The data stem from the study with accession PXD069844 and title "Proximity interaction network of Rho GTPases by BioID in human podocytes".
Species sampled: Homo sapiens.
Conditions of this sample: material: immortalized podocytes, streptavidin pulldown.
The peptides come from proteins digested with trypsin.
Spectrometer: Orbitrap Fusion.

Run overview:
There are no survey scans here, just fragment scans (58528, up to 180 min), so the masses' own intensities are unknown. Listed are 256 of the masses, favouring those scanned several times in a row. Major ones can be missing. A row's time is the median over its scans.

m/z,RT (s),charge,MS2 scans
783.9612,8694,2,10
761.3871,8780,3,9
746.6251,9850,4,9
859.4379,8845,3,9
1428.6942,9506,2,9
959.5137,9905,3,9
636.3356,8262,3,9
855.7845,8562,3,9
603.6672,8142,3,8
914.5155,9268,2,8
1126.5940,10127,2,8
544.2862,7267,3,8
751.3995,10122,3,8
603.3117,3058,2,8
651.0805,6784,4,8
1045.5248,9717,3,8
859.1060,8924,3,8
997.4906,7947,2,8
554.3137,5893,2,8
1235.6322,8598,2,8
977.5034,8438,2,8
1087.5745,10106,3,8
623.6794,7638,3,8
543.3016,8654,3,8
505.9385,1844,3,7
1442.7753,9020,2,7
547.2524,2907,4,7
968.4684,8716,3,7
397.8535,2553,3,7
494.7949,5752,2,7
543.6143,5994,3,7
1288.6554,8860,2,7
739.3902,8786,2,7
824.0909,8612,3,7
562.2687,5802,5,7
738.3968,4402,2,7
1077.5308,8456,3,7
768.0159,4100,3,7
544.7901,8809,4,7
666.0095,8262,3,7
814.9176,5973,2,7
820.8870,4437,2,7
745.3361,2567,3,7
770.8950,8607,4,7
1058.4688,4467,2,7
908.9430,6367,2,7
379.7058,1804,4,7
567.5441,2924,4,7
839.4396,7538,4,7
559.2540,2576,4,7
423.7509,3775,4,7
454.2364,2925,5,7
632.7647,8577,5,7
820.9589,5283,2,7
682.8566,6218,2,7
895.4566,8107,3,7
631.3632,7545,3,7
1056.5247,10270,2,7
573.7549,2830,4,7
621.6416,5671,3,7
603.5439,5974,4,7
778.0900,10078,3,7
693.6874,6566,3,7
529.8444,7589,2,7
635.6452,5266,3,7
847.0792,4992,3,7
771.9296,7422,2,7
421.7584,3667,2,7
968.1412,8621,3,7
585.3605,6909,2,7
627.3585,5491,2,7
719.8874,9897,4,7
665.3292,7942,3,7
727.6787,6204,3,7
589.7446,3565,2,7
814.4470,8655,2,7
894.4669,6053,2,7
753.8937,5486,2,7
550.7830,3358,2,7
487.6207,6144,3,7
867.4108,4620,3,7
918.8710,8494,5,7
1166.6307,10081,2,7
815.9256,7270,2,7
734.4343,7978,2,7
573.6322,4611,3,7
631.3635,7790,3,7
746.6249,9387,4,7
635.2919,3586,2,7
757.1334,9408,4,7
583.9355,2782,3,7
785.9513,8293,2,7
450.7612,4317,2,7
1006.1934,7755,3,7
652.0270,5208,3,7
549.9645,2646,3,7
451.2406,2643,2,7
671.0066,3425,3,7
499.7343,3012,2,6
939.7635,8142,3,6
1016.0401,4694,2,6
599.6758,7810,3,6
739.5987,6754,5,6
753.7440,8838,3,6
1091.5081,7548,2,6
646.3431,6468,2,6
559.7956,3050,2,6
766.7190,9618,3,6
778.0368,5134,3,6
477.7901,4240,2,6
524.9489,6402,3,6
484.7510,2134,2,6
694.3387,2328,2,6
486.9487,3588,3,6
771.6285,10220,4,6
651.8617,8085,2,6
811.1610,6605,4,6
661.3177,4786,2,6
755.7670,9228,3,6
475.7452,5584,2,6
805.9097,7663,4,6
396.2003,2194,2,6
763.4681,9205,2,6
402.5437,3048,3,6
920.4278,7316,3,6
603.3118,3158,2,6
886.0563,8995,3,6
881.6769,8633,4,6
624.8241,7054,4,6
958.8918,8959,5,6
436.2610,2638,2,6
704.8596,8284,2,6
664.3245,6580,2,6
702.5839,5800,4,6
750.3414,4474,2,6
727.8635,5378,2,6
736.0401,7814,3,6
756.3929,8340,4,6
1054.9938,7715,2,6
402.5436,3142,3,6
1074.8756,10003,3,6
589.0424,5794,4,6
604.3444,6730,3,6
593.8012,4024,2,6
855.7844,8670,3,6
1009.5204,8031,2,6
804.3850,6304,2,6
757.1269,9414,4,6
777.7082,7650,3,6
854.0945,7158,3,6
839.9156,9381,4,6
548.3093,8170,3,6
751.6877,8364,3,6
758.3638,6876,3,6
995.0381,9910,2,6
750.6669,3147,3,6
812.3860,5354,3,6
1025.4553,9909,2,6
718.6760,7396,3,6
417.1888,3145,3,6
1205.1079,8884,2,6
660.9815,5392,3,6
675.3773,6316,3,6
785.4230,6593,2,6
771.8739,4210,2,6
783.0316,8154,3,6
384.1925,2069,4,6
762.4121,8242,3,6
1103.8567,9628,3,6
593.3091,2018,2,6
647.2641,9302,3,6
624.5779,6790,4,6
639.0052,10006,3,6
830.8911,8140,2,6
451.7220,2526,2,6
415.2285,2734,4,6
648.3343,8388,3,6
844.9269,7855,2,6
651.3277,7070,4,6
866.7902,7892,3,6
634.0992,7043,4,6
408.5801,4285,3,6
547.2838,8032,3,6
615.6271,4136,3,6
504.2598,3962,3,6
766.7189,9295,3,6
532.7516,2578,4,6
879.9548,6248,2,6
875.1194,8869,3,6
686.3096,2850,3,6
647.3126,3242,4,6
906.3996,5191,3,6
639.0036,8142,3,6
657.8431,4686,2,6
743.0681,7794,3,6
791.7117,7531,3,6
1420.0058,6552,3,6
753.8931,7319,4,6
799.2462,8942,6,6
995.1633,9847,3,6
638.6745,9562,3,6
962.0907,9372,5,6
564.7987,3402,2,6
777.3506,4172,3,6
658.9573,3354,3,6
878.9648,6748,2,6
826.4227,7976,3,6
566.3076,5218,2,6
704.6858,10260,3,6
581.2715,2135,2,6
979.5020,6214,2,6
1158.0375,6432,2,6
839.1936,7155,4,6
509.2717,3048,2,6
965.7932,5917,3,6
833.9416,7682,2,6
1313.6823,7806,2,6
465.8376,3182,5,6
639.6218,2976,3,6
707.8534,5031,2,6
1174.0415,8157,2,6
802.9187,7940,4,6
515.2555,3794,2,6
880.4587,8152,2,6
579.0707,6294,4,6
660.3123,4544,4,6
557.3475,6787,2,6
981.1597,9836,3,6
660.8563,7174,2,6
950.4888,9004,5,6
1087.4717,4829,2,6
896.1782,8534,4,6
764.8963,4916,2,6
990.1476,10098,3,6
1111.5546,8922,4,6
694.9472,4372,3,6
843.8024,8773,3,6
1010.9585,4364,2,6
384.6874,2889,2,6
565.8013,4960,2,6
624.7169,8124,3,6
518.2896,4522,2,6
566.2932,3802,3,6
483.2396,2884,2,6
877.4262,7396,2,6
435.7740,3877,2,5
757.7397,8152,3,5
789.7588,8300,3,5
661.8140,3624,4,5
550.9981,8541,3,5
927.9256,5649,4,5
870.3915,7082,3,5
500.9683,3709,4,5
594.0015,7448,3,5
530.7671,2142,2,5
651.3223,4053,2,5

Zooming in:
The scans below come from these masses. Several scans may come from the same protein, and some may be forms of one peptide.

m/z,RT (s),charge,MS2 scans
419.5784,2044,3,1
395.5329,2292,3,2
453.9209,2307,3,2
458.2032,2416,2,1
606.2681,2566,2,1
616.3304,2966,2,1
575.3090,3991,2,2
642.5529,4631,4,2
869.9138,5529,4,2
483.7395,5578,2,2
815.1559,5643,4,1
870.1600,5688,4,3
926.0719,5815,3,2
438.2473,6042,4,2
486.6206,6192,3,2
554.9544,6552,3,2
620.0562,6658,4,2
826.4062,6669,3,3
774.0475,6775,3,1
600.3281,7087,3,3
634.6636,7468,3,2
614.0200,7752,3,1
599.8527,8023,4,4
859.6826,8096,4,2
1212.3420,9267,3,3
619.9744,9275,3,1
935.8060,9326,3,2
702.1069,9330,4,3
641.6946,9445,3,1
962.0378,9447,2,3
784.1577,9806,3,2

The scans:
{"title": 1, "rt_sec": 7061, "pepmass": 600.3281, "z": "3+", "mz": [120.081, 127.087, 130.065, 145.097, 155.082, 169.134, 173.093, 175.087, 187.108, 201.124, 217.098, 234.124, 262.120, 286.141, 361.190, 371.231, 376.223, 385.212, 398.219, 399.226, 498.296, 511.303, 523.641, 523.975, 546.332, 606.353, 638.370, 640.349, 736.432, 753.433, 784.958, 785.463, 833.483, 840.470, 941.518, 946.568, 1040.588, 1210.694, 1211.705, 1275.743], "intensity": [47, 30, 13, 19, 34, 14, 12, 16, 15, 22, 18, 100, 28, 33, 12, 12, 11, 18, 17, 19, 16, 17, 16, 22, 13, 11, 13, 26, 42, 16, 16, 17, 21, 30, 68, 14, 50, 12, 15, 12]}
Hits:
1. NFVDIGIVTSIEINHK, probability 99%
Fragment assignments:
mz,ion
120.081,imm(F)
201.124,internal VT
234.124,a2+
262.120,b2+
286.141,internal DIG
361.190,b3+
371.231,internal GIVT
385.212,internal VDIG
398.219,y3+
399.226,internal DIGI
511.303,y4+
640.349,y5+
753.433,y6+
840.470,y7+
941.518,y8+
1040.588,y9+
1210.694,y11+
1211.705,y11+ 13C

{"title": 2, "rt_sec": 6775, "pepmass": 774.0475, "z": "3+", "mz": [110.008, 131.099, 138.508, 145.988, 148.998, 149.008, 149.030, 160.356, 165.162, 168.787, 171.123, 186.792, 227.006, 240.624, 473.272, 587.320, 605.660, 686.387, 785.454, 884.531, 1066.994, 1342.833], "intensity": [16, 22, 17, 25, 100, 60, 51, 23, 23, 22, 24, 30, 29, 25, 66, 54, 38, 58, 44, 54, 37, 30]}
Hits:
1. GHFEAFGTLTDC(cm)VVVVNPQTK, probability 90%
Fragment assignments:
mz,ion
473.272,y4+
587.320,y5+
686.387,y6+
785.454,y7+
884.531,y8+

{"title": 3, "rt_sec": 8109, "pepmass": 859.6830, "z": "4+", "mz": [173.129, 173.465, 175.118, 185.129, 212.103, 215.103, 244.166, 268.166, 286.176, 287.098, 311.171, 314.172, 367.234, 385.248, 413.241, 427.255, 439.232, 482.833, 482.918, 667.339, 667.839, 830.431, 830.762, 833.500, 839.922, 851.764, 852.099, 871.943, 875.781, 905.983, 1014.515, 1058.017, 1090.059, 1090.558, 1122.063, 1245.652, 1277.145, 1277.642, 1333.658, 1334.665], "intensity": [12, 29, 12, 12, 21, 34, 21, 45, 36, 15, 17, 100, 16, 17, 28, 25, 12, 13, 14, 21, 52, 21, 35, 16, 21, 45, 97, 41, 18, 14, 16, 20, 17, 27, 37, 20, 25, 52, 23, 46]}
Hits:
1. VDVVLNDGAPNVGASWVHDAYSQAHLTLM(ox)ALR, probability 90%
Fragment assignments:
mz,ion
175.118,y1+
215.103,b2+
286.176,a3+
287.098,internal NDG
311.171,internal PNV
314.172,b3+
385.248,a4+
413.241,b4+
427.255,internal DVVL
439.232,internal PNVGA
833.500,y7+
851.764,y23+++
852.099,y23+++ 13C
871.943,y15++
1014.515,y17++
1058.017,y18++
1090.059,y20-CH4SO++
1090.558,y20-CH4SO++ 13C
1122.063,y20++
1277.145,y23++
1277.642,y23++ 13C

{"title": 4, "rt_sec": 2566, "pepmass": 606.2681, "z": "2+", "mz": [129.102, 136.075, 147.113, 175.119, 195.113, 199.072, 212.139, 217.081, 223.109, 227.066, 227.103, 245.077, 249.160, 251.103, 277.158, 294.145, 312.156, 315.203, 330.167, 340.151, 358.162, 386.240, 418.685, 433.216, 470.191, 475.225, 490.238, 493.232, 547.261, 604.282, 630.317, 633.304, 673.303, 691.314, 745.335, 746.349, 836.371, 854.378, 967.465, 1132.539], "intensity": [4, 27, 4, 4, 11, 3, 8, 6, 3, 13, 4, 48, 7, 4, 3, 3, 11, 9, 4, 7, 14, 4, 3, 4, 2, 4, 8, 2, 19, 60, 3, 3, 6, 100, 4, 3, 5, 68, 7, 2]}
Hits:
1. EDIYSGGGGGGSR, probability 99%
Fragment assignments:
mz,ion
136.075,imm(Y)
175.119,y1+
217.081,a2+
223.109,internal YS-CO
227.066,b2-H2O+
245.077,b2+
249.160,internal IY-CO
251.103,internal YS
277.158,internal IY
330.167,a3+
340.151,b3-H2O+
358.162,b3+
418.685,y10-H2O++
433.216,y5+
475.225,y11-H2O++
490.238,y6+
547.261,y7+
604.282,y8+
673.303,y9-H2O+
691.314,y9+
836.371,y10-H2O+
854.378,y10+
967.465,y11+

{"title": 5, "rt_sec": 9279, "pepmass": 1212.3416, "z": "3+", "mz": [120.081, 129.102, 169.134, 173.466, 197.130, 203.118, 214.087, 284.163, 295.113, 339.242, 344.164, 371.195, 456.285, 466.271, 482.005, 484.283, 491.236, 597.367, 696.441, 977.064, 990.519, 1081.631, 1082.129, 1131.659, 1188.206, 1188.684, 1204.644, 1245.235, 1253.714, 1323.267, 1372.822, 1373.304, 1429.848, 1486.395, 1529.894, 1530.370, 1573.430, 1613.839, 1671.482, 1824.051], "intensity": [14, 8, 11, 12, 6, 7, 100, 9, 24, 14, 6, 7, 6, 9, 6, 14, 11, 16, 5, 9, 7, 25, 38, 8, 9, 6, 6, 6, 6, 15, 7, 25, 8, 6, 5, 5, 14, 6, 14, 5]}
Hits:
1. FM(ox)PVSSLIVGVDLVPIKPLPNVVTLQQDITTER, probability 60%
Fragment assignments:
mz,ion
120.081,imm(F)
295.113,b2+
491.236,b4+
990.519,b9+
1081.631,y19++
1082.129,y19++ 13C
1323.267,b25++
1613.839,y14+

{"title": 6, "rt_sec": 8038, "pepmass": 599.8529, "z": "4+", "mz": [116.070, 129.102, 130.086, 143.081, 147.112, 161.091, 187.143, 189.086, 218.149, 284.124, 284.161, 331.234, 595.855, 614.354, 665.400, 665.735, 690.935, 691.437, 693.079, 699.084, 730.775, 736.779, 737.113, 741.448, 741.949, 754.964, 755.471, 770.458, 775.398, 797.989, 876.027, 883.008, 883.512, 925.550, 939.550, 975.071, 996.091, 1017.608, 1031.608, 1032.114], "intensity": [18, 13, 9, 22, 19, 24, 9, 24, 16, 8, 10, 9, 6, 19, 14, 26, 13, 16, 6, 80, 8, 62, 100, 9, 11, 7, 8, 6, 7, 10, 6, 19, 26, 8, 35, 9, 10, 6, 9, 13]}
Hits:
1. STITSREIQTAVRLLLPGELAK, probability 90%
Fragment assignments:
mz,ion
129.102,y1-H2O+
130.086,y1-NH3+
147.112,y1+
161.091,a2+
189.086,b2+
218.149,y2+
284.124,internal PGE
284.161,b3-H2O+
331.234,y3+
614.354,y6+
665.400,y18+++
665.735,y18+++ 13C
690.935,y13++
691.437,y13++ 13C
699.084,y19+++
736.779,y20+++
737.113,y20+++ 13C
754.964,y14++
755.471,y14++ 13C
770.458,y21+++
775.398,b7+
876.027,y16++
883.512,b16-NH3++

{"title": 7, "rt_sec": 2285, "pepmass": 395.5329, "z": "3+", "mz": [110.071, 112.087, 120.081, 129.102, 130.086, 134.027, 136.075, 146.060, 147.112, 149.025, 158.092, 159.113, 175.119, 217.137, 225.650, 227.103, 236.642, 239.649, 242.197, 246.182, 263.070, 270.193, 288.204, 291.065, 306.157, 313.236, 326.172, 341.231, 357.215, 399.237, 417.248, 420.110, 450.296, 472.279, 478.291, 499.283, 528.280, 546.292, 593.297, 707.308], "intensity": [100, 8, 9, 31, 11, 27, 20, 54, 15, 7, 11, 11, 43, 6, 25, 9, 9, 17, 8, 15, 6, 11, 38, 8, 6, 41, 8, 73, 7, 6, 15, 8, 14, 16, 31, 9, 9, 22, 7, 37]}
Hits:
1. RLAHC(cm)EELR, probability 99%
Fragment assignments:
mz,ion
110.071,imm(H)
112.087,imm(R-NH3)
158.092,y1-NH3+
175.119,y1+
239.649,b4++
242.197,a2+
263.070,internal C(cm)E-CO
270.193,b2+
288.204,y2+
291.065,internal C(cm)E
313.236,a3+
341.231,b3+
399.237,y3-H2O+
417.248,y3+
420.110,internal C(cm)EE
450.296,a4+
478.291,b4+
528.280,y4-H2O+
546.292,y4+
707.308,y5+

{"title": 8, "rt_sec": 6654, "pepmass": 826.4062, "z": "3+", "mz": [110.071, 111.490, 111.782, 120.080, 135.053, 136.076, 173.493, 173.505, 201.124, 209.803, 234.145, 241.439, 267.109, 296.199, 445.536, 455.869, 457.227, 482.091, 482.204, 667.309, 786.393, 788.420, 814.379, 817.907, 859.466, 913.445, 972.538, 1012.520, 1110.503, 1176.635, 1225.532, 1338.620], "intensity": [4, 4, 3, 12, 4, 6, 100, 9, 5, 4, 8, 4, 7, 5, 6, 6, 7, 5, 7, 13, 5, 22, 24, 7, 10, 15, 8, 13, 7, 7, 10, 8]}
Hits:
1. HESAEIFVVC(cm)QGFLAPDKVDSK, probability 90%
Fragment assignments:
mz,ion
110.071,imm(H)
120.080,imm(F)
234.145,y2+
267.109,b2+
457.227,b8++
667.309,b6+
788.420,y7+
814.379,b7+
859.466,y8+
913.445,b8+
972.538,y9+
1012.520,b9+
1176.635,y11+

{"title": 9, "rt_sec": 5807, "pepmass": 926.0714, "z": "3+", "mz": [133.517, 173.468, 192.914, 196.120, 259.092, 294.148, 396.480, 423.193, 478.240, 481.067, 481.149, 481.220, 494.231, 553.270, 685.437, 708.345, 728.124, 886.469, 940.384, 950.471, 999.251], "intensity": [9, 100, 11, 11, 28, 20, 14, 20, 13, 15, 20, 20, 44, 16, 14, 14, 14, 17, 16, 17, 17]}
Hits:
1. (pyro)-QPSKEEEEEEEEEQLNQTLAEM(ox)K, probability 90%
Fragment assignments:
mz,ion
294.148,y2+
423.193,y3+
494.231,y4+
553.270,b5+
886.469,y8-CH4SO+
940.384,b8+
950.471,y8+

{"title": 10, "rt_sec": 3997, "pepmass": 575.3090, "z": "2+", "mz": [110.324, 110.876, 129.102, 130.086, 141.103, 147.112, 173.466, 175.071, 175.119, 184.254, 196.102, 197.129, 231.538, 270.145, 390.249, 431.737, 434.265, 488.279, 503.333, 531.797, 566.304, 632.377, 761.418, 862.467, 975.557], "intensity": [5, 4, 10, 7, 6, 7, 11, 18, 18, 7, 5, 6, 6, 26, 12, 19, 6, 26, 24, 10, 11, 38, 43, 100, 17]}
Hits:
1. SSLTEEISKR, probability 99%
Fragment assignments:
mz,ion
175.071,b2+
175.119,y1+
270.145,b3-H2O+
390.249,y3+
431.737,y7++
488.279,y8++
503.333,y4+
531.797,y9++
566.304,parent-H2O++
632.377,y5+
761.418,y6+
862.467,y7+
975.557,y8+

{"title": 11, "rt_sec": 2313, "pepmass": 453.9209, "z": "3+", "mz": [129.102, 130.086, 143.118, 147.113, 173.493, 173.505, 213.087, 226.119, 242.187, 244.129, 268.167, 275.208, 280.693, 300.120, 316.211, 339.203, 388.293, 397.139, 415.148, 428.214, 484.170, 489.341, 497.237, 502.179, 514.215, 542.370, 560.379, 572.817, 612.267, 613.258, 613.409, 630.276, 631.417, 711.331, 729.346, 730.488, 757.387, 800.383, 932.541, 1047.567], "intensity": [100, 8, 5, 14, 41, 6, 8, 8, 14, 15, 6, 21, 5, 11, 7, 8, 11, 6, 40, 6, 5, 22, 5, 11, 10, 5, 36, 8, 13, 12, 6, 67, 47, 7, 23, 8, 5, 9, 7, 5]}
Hits:
1. KSPDSDVAATLKK, probability 99%
Fragment assignments:
mz,ion
129.102,y1-H2O+
130.086,y1-NH3+
147.113,y1+
213.087,internal PD
226.119,internal AAT-H2O
242.187,internal LK
244.129,internal AAT
275.208,y2+
280.693,y5++
300.120,internal SPD
316.211,y6++
388.293,y3+
415.148,internal PDSD
428.214,b4+
489.341,y4+
497.237,b5-H2O+
514.215,internal PDSDV
542.370,y5-H2O+
560.379,y5+
572.817,y11++
612.267,b6-H2O+
613.258,b6-NH3+
613.409,y6-H2O+
630.276,b6+
631.417,y6+
711.331,b7-H2O+
729.346,b7+
730.488,y7+
800.383,b8+
932.541,y9+
1047.567,y10+

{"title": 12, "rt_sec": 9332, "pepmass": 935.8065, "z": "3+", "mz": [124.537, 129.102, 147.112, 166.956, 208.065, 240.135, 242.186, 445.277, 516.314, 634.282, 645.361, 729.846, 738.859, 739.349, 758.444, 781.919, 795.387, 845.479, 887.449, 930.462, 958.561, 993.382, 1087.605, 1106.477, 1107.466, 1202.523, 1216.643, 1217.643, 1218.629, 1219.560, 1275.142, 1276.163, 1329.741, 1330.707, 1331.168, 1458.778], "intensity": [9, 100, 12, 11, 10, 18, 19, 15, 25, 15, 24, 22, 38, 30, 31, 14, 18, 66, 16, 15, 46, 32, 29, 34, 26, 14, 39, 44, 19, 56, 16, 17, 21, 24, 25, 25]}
Hits:
1. KQDFDEDDILKELEELSLEAQGIK, probability 99%
Fragment assignments:
mz,ion
129.102,y1-H2O+
147.112,y1+
240.135,b2-NH3+
242.186,y2-H2O+
445.277,y4+
516.314,y5+
634.282,b5+
645.361,y6+
729.846,b12-H2O++
738.859,b12++
758.444,y7+
795.387,b13++
845.479,y8+
958.561,y9+
993.382,b8+
1087.605,y10+
1106.477,b9+
1202.523,b10-NH3+
1216.643,y11+
1217.643,y11+ 13C
1219.560,b10+
1275.142,y22++
1329.741,y12+
1458.778,y13+

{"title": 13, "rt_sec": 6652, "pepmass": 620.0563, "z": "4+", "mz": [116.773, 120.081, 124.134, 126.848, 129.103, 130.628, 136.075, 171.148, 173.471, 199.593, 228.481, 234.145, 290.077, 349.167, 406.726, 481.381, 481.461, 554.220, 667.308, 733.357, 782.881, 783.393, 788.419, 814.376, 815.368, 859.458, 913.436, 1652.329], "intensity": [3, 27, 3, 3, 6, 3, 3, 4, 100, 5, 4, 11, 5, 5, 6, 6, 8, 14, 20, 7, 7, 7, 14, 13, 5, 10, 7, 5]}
The same neutral mass as scan 8, at another charge and at about the same time. Shared peaks include that scan's b6+, b7+, b8+, y2+, y7+ and y8+.
Hits:
1. HESAEIFVVC(cm)QGFLAPDKVDSK, probability 90%
Fragment assignments:
mz,ion
120.081,imm(F)
129.103,y1-H2O+
234.145,y2+
349.167,y3+
554.220,b5+
667.308,b6+
733.357,y13++
782.881,y14++
788.419,y7+
814.376,b7+
859.458,y8+
913.436,b8+

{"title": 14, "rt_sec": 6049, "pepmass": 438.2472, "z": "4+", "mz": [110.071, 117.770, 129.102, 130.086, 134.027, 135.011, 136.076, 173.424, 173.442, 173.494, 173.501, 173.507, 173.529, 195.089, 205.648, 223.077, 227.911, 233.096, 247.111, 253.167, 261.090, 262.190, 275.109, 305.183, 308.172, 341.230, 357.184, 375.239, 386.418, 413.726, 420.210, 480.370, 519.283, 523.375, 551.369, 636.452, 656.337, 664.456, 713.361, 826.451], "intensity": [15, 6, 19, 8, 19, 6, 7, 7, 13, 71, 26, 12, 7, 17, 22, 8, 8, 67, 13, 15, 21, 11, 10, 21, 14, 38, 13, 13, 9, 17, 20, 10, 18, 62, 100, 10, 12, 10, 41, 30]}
Hits:
1. LRAPIIC(cm)VLGHVDTGK, probability 99%
Fragment assignments:
mz,ion
110.071,imm(H)
129.102,y1-H2O+
130.086,y1-NH3+
195.089,internal GH
233.096,internal C(cm)V-CO
247.111,internal IC(cm)-CO
253.167,b2-NH3+
261.090,internal C(cm)V
275.109,internal IC(cm)
305.183,y3+
308.172,internal LGH
341.230,b3+
357.184,y7++
413.726,y8++
420.210,y4+
519.283,y5+
523.375,a5+
551.369,b5+
656.337,y6+
664.456,b6+
713.361,y7+
826.451,y8+

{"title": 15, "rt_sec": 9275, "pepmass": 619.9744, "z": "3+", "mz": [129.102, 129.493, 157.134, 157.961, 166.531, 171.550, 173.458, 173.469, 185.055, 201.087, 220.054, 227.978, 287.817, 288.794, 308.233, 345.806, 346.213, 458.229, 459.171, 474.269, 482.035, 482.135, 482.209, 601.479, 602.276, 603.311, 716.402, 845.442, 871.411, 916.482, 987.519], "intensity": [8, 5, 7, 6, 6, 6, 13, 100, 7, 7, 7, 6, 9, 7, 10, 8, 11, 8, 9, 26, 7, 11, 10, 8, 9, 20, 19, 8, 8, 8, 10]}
Hits:
1. DDIDLDALAAEIEGAGAAK, probability 90%
Fragment assignments:
mz,ion
129.102,y1-H2O+
346.213,y4+
459.171,b4+
474.269,y6+
603.311,y7+
716.402,y8+
845.442,y9+
871.411,b8+
916.482,y10+
987.519,y11+

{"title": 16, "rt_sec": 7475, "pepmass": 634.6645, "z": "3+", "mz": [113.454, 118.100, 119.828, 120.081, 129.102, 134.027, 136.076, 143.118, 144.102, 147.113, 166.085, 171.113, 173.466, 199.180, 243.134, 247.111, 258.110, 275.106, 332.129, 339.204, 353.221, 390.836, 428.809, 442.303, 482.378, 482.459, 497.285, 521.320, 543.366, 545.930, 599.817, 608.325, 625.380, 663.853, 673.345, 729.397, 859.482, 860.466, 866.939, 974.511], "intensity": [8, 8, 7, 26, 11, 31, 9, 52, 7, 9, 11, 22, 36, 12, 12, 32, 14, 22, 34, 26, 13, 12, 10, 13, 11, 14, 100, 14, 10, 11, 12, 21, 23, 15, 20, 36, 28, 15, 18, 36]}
Hits:
1. GLC(cm)LLEQIDSFKPPQR, probability 99%
Fragment assignments:
mz,ion
120.081,imm(F)
143.118,a2+
171.113,b2+
243.134,internal LE
247.111,internal LC(cm)-CO
258.110,internal EQ
275.106,internal LC(cm)
332.129,b3+
497.285,y4+
599.817,y10-NH3++
608.325,y10++
625.380,y5+
663.853,y11-H2O++
729.397,y12++
859.482,y7+
974.511,y8+

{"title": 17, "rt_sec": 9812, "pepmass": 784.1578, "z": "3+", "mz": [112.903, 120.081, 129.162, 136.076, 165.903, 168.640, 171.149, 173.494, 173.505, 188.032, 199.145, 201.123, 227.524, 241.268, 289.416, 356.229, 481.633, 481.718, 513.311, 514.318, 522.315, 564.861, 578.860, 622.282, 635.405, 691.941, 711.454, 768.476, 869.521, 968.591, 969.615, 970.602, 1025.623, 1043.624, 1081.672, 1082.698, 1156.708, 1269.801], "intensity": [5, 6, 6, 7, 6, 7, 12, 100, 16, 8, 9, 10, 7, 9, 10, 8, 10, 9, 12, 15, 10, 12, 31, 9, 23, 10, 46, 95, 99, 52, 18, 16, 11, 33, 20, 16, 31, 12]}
Hits:
1. VVFLKQLASGLLLVTGPLVLNR, probability 90%
Fragment assignments:
mz,ion
120.081,imm(F)
171.149,a2+
199.145,b2+
201.123,internal VT
356.229,y6++
513.311,b10-H2O++
522.315,b10++
578.860,b11++
635.405,b12++
691.941,b13++
711.454,y6+
768.476,y7+
869.521,y8+
968.591,y9+
1025.623,b10-H2O+
1043.624,b10+
1081.672,y10+
1156.708,b11+
1269.801,b12+

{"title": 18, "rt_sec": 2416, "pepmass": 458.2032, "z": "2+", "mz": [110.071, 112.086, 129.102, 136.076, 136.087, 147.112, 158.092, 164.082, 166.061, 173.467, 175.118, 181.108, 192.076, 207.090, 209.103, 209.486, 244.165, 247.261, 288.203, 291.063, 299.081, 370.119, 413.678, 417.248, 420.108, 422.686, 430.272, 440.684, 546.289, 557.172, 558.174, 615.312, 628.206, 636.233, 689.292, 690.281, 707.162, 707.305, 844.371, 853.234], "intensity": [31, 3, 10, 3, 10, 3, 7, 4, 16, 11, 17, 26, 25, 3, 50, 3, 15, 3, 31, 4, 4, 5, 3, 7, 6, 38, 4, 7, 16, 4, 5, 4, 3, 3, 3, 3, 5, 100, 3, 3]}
Against scan 7, this peptide measures about 269.19 Da lighter. Shared peaks include scan 7's y1+, y2+, y3+, y4+ and y5+. Shifted by that mass: that scan's b4+ to 209.103 (b2+ here).
Hits:
1. AHC(cm)EELR, probability 99%
Fragment assignments:
mz,ion
110.071,imm(H)
112.086,imm(R-NH3)
158.092,y1-NH3+
175.118,y1+
181.108,a2+
209.103,b2+
288.203,y2+
291.063,internal C(cm)E
299.081,internal HC(cm)
370.119,b3+
413.678,y6-H2O++
417.248,y3+
420.108,internal C(cm)EE
422.686,y6++
546.289,y4+
557.172,internal HC(cm)EE
628.206,b5+
689.292,y5-H2O+
690.281,y5-NH3+
707.305,y5+
844.371,y6+

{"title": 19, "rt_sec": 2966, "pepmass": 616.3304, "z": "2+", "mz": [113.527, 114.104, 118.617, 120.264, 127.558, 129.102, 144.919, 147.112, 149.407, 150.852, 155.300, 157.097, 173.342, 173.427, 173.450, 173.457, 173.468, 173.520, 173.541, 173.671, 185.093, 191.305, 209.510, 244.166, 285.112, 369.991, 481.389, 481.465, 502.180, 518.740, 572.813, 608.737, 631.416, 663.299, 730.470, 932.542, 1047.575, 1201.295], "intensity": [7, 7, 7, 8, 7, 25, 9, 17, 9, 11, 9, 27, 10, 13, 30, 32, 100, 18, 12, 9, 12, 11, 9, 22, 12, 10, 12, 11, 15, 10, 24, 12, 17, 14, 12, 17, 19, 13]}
Relative to scan 11, this peptide measures about 128.09 Da lighter. Shared peaks include scan 11's y1+, y6+, y9+, y10+ and y11++. Moved by the same mass: that scan's b6+ to 502.180 (b5+ here).
Hits:
1. SPDSDVAATLKK, probability 99%
Fragment assignments:
mz,ion
129.102,y1-H2O+
147.112,y1+
157.097,a2+
185.093,b2+
502.180,b5+
572.813,y11++
631.416,y6+
730.470,y7+
932.542,y9+
1047.575,y10+

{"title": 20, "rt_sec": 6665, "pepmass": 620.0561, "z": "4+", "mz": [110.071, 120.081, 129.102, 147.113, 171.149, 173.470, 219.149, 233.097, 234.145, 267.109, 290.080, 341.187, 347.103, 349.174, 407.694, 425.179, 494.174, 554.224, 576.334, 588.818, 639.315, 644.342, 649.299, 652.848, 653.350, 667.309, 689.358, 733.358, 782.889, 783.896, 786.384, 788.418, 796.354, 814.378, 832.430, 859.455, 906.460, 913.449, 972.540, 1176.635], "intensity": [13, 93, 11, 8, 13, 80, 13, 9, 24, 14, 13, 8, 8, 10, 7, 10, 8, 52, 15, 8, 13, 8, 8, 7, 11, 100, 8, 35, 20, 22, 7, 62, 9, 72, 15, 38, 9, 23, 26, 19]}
Same precursor as scan 13 and at about the same time. Recurring here: that scan's b7+, b8+, y2+, y3+, y7+, y8+, y13++ and y14++.
Hits:
1. HESAEIFVVC(cm)QGFLAPDKVDSK, probability 99%
Fragment assignments:
mz,ion
110.071,imm(H)
120.081,imm(F)
129.102,y1-H2O+
147.113,y1+
234.145,y2+
267.109,b2+
290.080,internal C(cm)Q
347.103,internal C(cm)QG
349.174,y3+
407.694,b7++
425.179,b4+
494.174,internal C(cm)QGF
554.224,b5+
576.334,y5+
588.818,y11++
639.315,a6+
644.342,y12-NH3++
649.299,b6-H2O+
652.848,y12++
653.350,y12++ 13C
667.309,b6+
733.358,y13++
782.889,y14++
786.384,a7+
788.418,y7+
814.378,b7+
832.430,y15++
859.455,y8+
913.449,b8+
972.540,y9+
1176.635,y11+

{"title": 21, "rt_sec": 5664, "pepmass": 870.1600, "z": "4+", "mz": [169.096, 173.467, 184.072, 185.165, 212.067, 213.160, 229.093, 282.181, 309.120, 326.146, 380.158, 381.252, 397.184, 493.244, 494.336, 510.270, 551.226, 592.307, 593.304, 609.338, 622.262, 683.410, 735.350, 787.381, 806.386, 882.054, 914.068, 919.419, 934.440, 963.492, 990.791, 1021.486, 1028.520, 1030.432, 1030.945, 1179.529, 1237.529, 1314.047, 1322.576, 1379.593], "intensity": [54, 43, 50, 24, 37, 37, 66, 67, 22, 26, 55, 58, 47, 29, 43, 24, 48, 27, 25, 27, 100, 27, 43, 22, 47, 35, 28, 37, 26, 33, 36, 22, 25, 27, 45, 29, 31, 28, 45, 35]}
Hits:
1. NNPAIVIIGNNGQIHYDHQN(deam)DGASQALASC(cm)QR, probability 85%
Fragment assignments:
mz,ion
169.096,internal PA
185.165,internal IV-CO
212.067,b2-NH3+
213.160,internal IV
229.093,b2+
282.181,internal PAI
309.120,b3-NH3+
326.146,b3+
380.158,b4-NH3+
381.252,internal PAIV
397.184,b4+
493.244,b5-NH3+
494.336,internal PAIVI
510.270,b5+
551.226,y4+
592.307,b6-NH3+
609.338,b6+
622.262,y5+
735.350,y6+
806.386,y7+
919.419,y25+++
934.440,y8+
1021.486,y9+
1030.432,y18++
1179.529,y21++
1379.593,y13+

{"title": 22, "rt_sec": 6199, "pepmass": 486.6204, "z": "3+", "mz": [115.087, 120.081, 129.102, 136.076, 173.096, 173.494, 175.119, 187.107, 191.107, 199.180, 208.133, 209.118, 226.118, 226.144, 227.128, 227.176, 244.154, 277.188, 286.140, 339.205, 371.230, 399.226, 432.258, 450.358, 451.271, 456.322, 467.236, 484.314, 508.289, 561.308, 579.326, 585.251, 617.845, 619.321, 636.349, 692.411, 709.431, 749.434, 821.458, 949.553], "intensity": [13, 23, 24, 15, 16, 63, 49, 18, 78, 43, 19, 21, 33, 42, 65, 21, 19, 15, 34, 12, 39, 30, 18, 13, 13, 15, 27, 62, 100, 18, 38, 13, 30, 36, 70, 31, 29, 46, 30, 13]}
Hits:
1. IK(cm)AIPQLQGYLR, probability 70%
Fragment assignments:
mz,ion
136.076,imm(Y)
175.119,y1+
339.205,internal IPQ
371.230,b3+
451.271,y3+
456.322,a4+
484.314,b4+
508.289,y4+
619.321,y5-NH3+
636.349,y5+
692.411,b6-NH3+
709.431,b6+
749.434,y6+

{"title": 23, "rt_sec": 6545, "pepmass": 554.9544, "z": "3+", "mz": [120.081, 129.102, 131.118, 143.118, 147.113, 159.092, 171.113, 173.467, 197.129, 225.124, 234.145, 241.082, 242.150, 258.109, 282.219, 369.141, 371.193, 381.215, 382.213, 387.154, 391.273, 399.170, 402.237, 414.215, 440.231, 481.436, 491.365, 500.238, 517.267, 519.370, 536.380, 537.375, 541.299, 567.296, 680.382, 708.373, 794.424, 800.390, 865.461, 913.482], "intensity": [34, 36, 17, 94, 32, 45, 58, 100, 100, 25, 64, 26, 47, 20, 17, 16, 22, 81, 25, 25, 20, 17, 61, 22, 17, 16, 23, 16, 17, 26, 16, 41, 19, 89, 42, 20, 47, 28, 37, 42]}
Hits:
1. AVLQEEQANLWFSK, probability 99%
Fragment assignments:
mz,ion
120.081,imm(F)
129.102,y1-H2O+
143.118,a2+
147.113,y1+
159.092,imm(W)
171.113,b2+
234.145,y2+
242.150,internal LQ
258.109,internal QE
369.141,internal QEE-H2O
371.193,internal LQE
381.215,y3+
387.154,internal QEE
414.215,internal NLW
500.238,internal LQEE
541.299,b5+
567.296,y4+
680.382,y5+
794.424,y6+
865.461,y7+

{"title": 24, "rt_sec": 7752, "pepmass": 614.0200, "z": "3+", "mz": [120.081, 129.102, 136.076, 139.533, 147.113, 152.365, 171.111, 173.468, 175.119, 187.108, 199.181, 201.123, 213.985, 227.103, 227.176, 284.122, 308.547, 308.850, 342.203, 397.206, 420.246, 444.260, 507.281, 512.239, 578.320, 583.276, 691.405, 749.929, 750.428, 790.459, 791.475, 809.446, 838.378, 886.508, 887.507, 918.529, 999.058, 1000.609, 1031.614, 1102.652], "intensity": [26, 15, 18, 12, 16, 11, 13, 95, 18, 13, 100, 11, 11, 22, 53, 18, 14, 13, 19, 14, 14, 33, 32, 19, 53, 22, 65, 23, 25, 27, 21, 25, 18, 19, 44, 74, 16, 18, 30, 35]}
Hits:
1. ILDPEGLALGAVIASSK(cm)K, probability 75%
Fragment assignments:
mz,ion
129.102,y1-H2O+
147.113,y1+
199.181,a2+
227.103,internal PE
227.176,b2+
342.203,b3+
397.206,internal PEGL
420.246,y3+
507.281,y4+
578.320,y5+
691.405,y6+
749.929,y15++
750.428,y15++ 13C
790.459,y7+
809.446,b8+
918.529,y9+
1031.614,y10+
1102.652,y11+

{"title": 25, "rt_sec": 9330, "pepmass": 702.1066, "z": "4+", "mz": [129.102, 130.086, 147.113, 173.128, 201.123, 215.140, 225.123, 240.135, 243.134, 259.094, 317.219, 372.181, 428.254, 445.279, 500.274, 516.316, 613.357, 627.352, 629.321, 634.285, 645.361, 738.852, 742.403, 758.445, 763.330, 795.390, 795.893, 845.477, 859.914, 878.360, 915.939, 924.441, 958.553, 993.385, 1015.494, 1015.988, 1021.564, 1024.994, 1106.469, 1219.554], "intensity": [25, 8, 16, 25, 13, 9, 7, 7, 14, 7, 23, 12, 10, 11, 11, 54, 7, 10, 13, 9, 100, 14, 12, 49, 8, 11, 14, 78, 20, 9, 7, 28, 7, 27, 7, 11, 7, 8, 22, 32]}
The same neutral mass as scan 12, at another charge and at about the same time. Recurring here: scan 12's b13++, y1+, y4+, y5+, y6+, y7+, y8+ and y9+.
Hits:
1. KQDFDEDDILKELEELSLEAQGIK, probability 99%
Fragment assignments:
mz,ion
129.102,y1-H2O+
130.086,y1-NH3+
147.113,y1+
173.128,internal LS-CO
201.123,internal LS
215.140,internal EL-CO
225.123,internal EL-H2O
240.135,b2-NH3+
243.134,internal EL
259.094,internal EE
317.219,y3+
372.181,internal ELE
428.254,y4-NH3+
445.279,y4+
500.274,internal KELE
516.316,y5+
627.352,y6-H2O+
634.285,b5+
645.361,y6+
738.852,b12++
758.445,y7+
763.330,b6+
795.390,b13++
795.893,b13++ 13C
845.477,y8+
859.914,b14++
878.360,b7+
924.441,b15++
958.553,y9+
993.385,b8+
1015.494,b17-H2O++
1015.988,b17-NH3++
1106.469,b9+
1219.554,b10+

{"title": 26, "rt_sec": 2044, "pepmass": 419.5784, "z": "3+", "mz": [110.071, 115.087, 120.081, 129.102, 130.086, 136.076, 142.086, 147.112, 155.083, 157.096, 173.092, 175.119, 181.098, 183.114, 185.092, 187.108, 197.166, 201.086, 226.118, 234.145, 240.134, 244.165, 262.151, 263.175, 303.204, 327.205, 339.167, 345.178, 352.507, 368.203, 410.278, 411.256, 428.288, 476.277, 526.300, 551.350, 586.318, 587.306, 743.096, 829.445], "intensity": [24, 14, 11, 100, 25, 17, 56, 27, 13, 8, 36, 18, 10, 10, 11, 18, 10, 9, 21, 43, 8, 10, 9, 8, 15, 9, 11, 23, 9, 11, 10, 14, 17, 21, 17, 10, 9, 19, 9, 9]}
Hits:
1. K(cm)KIPQQLESK, probability 65%
2. KK(cm)IPQQLESK, probability 10%
Fragment assignments, taking the likeliest candidate:
mz,ion
129.102,y1-H2O+
130.086,y1-NH3+
147.112,y1+
173.092,y3-H2O++
234.145,y2+
263.175,b4++
327.205,b5++
345.178,y3-H2O+
410.278,b3-H2O+
411.256,b3-NH3+
428.288,b3+
476.277,y4+
586.318,y5-H2O+
587.306,y5-NH3+
829.445,y7+

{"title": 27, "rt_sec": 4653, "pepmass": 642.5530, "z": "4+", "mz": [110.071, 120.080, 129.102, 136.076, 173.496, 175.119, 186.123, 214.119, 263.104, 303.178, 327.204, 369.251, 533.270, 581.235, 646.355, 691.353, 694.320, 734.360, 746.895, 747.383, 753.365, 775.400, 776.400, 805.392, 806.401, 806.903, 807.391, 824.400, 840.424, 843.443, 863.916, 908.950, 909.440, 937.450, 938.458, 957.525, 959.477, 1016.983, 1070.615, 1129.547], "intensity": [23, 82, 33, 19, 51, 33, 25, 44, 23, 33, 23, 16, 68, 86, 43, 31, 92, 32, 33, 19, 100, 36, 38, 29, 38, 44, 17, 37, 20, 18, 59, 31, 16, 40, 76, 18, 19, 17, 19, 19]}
Hits:
1. HQEGEIFDTEKEK(cm)YEITEQR, probability 40%
2. HQEGEIFDTEK(cm)EKYEITEQR, probability 35%
Fragment assignments, taking the likeliest candidate:
mz,ion
110.071,imm(H)
120.080,imm(F)
136.076,imm(Y)
175.119,y1+
263.104,internal FD
303.178,y2+
533.270,y4+
581.235,b5+
646.355,y5+
691.353,y10++
694.320,b6+
775.400,y6+
806.401,y12++
806.903,y12++ 13C
863.916,y13++
937.450,y14++
938.458,y7+

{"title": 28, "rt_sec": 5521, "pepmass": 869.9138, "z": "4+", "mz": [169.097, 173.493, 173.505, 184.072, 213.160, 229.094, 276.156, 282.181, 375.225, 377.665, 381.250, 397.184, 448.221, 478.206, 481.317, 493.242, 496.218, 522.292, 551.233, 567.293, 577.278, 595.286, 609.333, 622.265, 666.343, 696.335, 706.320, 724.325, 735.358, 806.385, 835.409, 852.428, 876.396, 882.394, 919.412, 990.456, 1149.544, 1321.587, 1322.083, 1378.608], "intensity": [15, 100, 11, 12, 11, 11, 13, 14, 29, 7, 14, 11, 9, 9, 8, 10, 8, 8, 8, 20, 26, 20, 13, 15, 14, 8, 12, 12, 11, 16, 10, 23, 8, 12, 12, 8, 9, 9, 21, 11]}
Against scan 21, the neutral mass is about 0.98 Da lighter. Shared peaks include that scan's b2+, b4+, b6+, y4+, y5+, y6+ and y7+. Moved by the same mass: that scan's y13+ to 1378.608.
Hits:
1. NNPAIVIIGNNGQIHYDHQNDGASQALASC(cm)QR, probability 90%
Fragment assignments:
mz,ion
229.094,b2+
282.181,internal PAI
381.250,internal PAIV
397.184,b4+
493.242,b5-NH3+
551.233,y4+
609.333,b6+
622.265,y5+
735.358,y6+
806.385,y7+
1149.544,y11+
1321.587,y24++
1322.083,y24++ 13C
1378.608,y13+

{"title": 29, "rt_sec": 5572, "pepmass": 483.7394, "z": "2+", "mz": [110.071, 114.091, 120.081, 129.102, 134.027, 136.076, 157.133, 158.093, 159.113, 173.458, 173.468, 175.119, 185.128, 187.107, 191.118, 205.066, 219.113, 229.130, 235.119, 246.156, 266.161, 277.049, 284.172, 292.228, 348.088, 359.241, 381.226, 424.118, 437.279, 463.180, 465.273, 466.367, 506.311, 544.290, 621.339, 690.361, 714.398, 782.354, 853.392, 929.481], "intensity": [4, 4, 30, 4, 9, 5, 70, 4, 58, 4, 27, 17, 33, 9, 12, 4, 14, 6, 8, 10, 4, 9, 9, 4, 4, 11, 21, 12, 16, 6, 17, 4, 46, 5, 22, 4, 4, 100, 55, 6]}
Hits:
1. LAC(cm)DFLAR, probability 99%
Fragment assignments:
mz,ion
120.081,imm(F)
157.133,a2+
158.093,y1-NH3+
175.119,y1+
185.128,b2+
229.130,y2-NH3+
246.156,y2+
277.049,internal C(cm)D
348.088,internal AC(cm)D
359.241,y3+
424.118,internal C(cm)DF
506.311,y4+
621.339,y5+
782.354,y6+
853.392,y7+

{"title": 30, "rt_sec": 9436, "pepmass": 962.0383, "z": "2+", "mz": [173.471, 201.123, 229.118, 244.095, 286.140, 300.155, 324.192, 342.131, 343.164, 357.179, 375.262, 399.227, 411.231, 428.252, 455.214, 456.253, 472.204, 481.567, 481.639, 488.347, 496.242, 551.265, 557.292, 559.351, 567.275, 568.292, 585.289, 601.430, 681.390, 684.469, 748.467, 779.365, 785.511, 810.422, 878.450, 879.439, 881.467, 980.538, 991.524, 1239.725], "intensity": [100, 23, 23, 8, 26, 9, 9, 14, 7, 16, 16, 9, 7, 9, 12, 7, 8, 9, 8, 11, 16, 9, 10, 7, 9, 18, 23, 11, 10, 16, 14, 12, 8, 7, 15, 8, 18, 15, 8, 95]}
Hits:
1. EVLGDAVPDEILIEAVLK, probability 90%
Fragment assignments:
mz,ion
201.123,a2+
229.118,b2+
244.095,internal GDA
286.140,internal LGD
300.155,internal EAV
324.192,b3-H2O+
342.131,internal PDE
343.164,internal GDAV
357.179,internal LGDA
399.227,b4+
455.214,internal PDEI
496.242,b5-H2O+
557.292,a6+
559.351,y5+
567.275,b6-H2O+
585.289,b6+
785.511,y7+
1239.725,y11+

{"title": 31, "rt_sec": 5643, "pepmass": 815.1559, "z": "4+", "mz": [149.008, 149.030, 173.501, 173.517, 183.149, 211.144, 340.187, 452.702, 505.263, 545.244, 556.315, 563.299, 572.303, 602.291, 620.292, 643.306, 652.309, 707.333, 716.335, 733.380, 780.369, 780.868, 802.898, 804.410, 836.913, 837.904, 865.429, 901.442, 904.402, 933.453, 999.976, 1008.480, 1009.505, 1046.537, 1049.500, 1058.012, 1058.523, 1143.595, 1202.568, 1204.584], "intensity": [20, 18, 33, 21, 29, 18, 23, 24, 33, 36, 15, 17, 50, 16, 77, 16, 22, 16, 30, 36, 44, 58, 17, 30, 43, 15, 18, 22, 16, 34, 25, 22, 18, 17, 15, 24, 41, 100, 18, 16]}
Hits:
1. HTHVQDGEAGGITQQIGATNVPLEAIN(deam)EQTK, probability 98%
Fragment assignments:
mz,ion
183.149,internal PL-CO
211.144,internal PL
340.187,internal PLE
452.702,b8++
505.263,y4+
545.244,b11++
563.299,y10-H2O++
572.303,y10++
602.291,y5-H2O+
620.292,y5+
643.306,b13-H2O++
652.309,b13++
707.333,b14-H2O++
716.335,b14++
733.380,y6+
780.369,b15++
780.868,b15++ 13C
804.410,y7+
836.913,b16++
865.429,b17++
904.402,b8+
933.453,y8+
999.976,b20-NH3++
1008.480,b20++
1046.537,y9+
1049.500,b21-NH3++
1058.012,b21++
1143.595,y10+
1202.568,b12+

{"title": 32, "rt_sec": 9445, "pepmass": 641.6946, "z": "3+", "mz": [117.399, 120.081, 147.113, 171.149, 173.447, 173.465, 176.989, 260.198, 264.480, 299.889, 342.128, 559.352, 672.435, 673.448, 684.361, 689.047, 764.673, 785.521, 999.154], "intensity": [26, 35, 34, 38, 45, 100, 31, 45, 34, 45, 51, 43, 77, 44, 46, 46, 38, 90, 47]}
Hits:
1. EVLGDAVPDEILIEAVLK, probability 90%
Fragment assignments:
mz,ion
147.113,y1+
260.198,y2+
559.352,y5+
672.435,y6+
684.361,b7+
785.521,y7+

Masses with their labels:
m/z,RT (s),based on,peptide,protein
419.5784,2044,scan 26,K(cm)KIPQQLESK (uncertain),"EIF5B, if the peptide is right"
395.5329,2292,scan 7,RLAHC(cm)EELR,EIF5B
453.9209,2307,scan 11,KSPDSDVAATLKK,EIF5B
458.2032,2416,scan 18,AHC(cm)EELR,EIF5B
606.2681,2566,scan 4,EDIYSGGGGGGSR,HNRNPA0
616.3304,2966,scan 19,SPDSDVAATLKK,EIF5B
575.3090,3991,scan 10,SSLTEEISKR,LMAN1
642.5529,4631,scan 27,HQEGEIFDTEKEK(cm)YEITEQR (only a guess),"RPL6, if the peptide is right"
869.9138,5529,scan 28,NNPAIVIIGNNGQIHYDHQNDGASQALASC(cm)QR,LMAN1
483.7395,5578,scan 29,LAC(cm)DFLAR,FTSJ3
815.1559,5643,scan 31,HTHVQDGEAGGITQQIGATNVPLEAIN(deam)EQTK,EIF5B
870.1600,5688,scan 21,NNPAIVIIGNNGQIHYDHQN(deam)DGASQALASC(cm)QR,LMAN1
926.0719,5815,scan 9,(pyro)-QPSKEEEEEEEEEQLNQTLAEM(ox)K,FTSJ3
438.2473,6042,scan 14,LRAPIIC(cm)VLGHVDTGK,EIF5B
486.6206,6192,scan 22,IK(cm)AIPQLQGYLR (uncertain),"RPL6, if the peptide is right"
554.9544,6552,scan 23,AVLQEEQANLWFSK,FTSJ3
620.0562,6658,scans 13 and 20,HESAEIFVVC(cm)QGFLAPDKVDSK,FTSJ3
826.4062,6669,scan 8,HESAEIFVVC(cm)QGFLAPDKVDSK,FTSJ3
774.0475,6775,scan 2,GHFEAFGTLTDC(cm)VVVVNPQTK,HNRNPA0
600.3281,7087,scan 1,NFVDIGIVTSIEINHK,EIF5B
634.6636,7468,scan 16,GLC(cm)LLEQIDSFKPPQR,HBS1L
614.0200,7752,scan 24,ILDPEGLALGAVIASSK(cm)K (uncertain),"FTSJ3, if the peptide is right"
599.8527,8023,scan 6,STITSREIQTAVRLLLPGELAK,-
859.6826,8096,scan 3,VDVVLNDGAPNVGASWVHDAYSQAHLTLM(ox)ALR,FTSJ3
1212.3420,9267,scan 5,FM(ox)PVSSLIVGVDLVPIKPLPNVVTLQQDITTER (uncertain),"FTSJ3, if the peptide is right"
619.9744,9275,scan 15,DDIDLDALAAEIEGAGAAK,EIF5B
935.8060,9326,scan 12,KQDFDEDDILKELEELSLEAQGIK,EIF5B
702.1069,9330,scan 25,KQDFDEDDILKELEELSLEAQGIK,EIF5B
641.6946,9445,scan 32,EVLGDAVPDEILIEAVLK,HBS1L
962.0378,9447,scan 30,EVLGDAVPDEILIEAVLK,HBS1L
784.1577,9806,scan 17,VVFLKQLASGLLLVTGPLVLNR,RPL6

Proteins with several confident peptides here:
- Scans 1, 7, 11, 12, 14, 15, 18, 19, 25 and 31: 9 peptides of Eukaryotic translation initiation factor 5B (EIF5B, O60841). These scans cover residues 15-33, 50-73, 629-644, 653-683, 766-778, 849-857 and 1131-1146 of its 1220 residues. Scan 26 may belong here too.
- Scans 2 and 4: 2 peptides of Heterogeneous nuclear ribonucleoprotein A0 (HNRNPA0, Q13151). These scans cover residues 25-45 and 177-189 of its 305 residues.
- Scans 3, 8, 9, 13, 20, 23 and 29: 5 peptides of pre-rRNA 2'-O-ribose RNA methyltransferase FTSJ3 (FTSJ3, Q8IY81). These scans cover residues 111-150, 188-209, 354-376 and 519-532 of its 847 residues. Scans 5 and 24 may belong here too.
- Scans 10, 21 and 28: 2 peptides of Protein ERGIC-53 (LMAN1, P49257). These scans cover residues 161-192 and 364-373 of its 510 residues.
- Scans 16, 30 and 32: 2 peptides of HBS1-like protein (HBS1L, Q9Y450). These scans cover residues 90-107 and 467-482 of its 684 residues.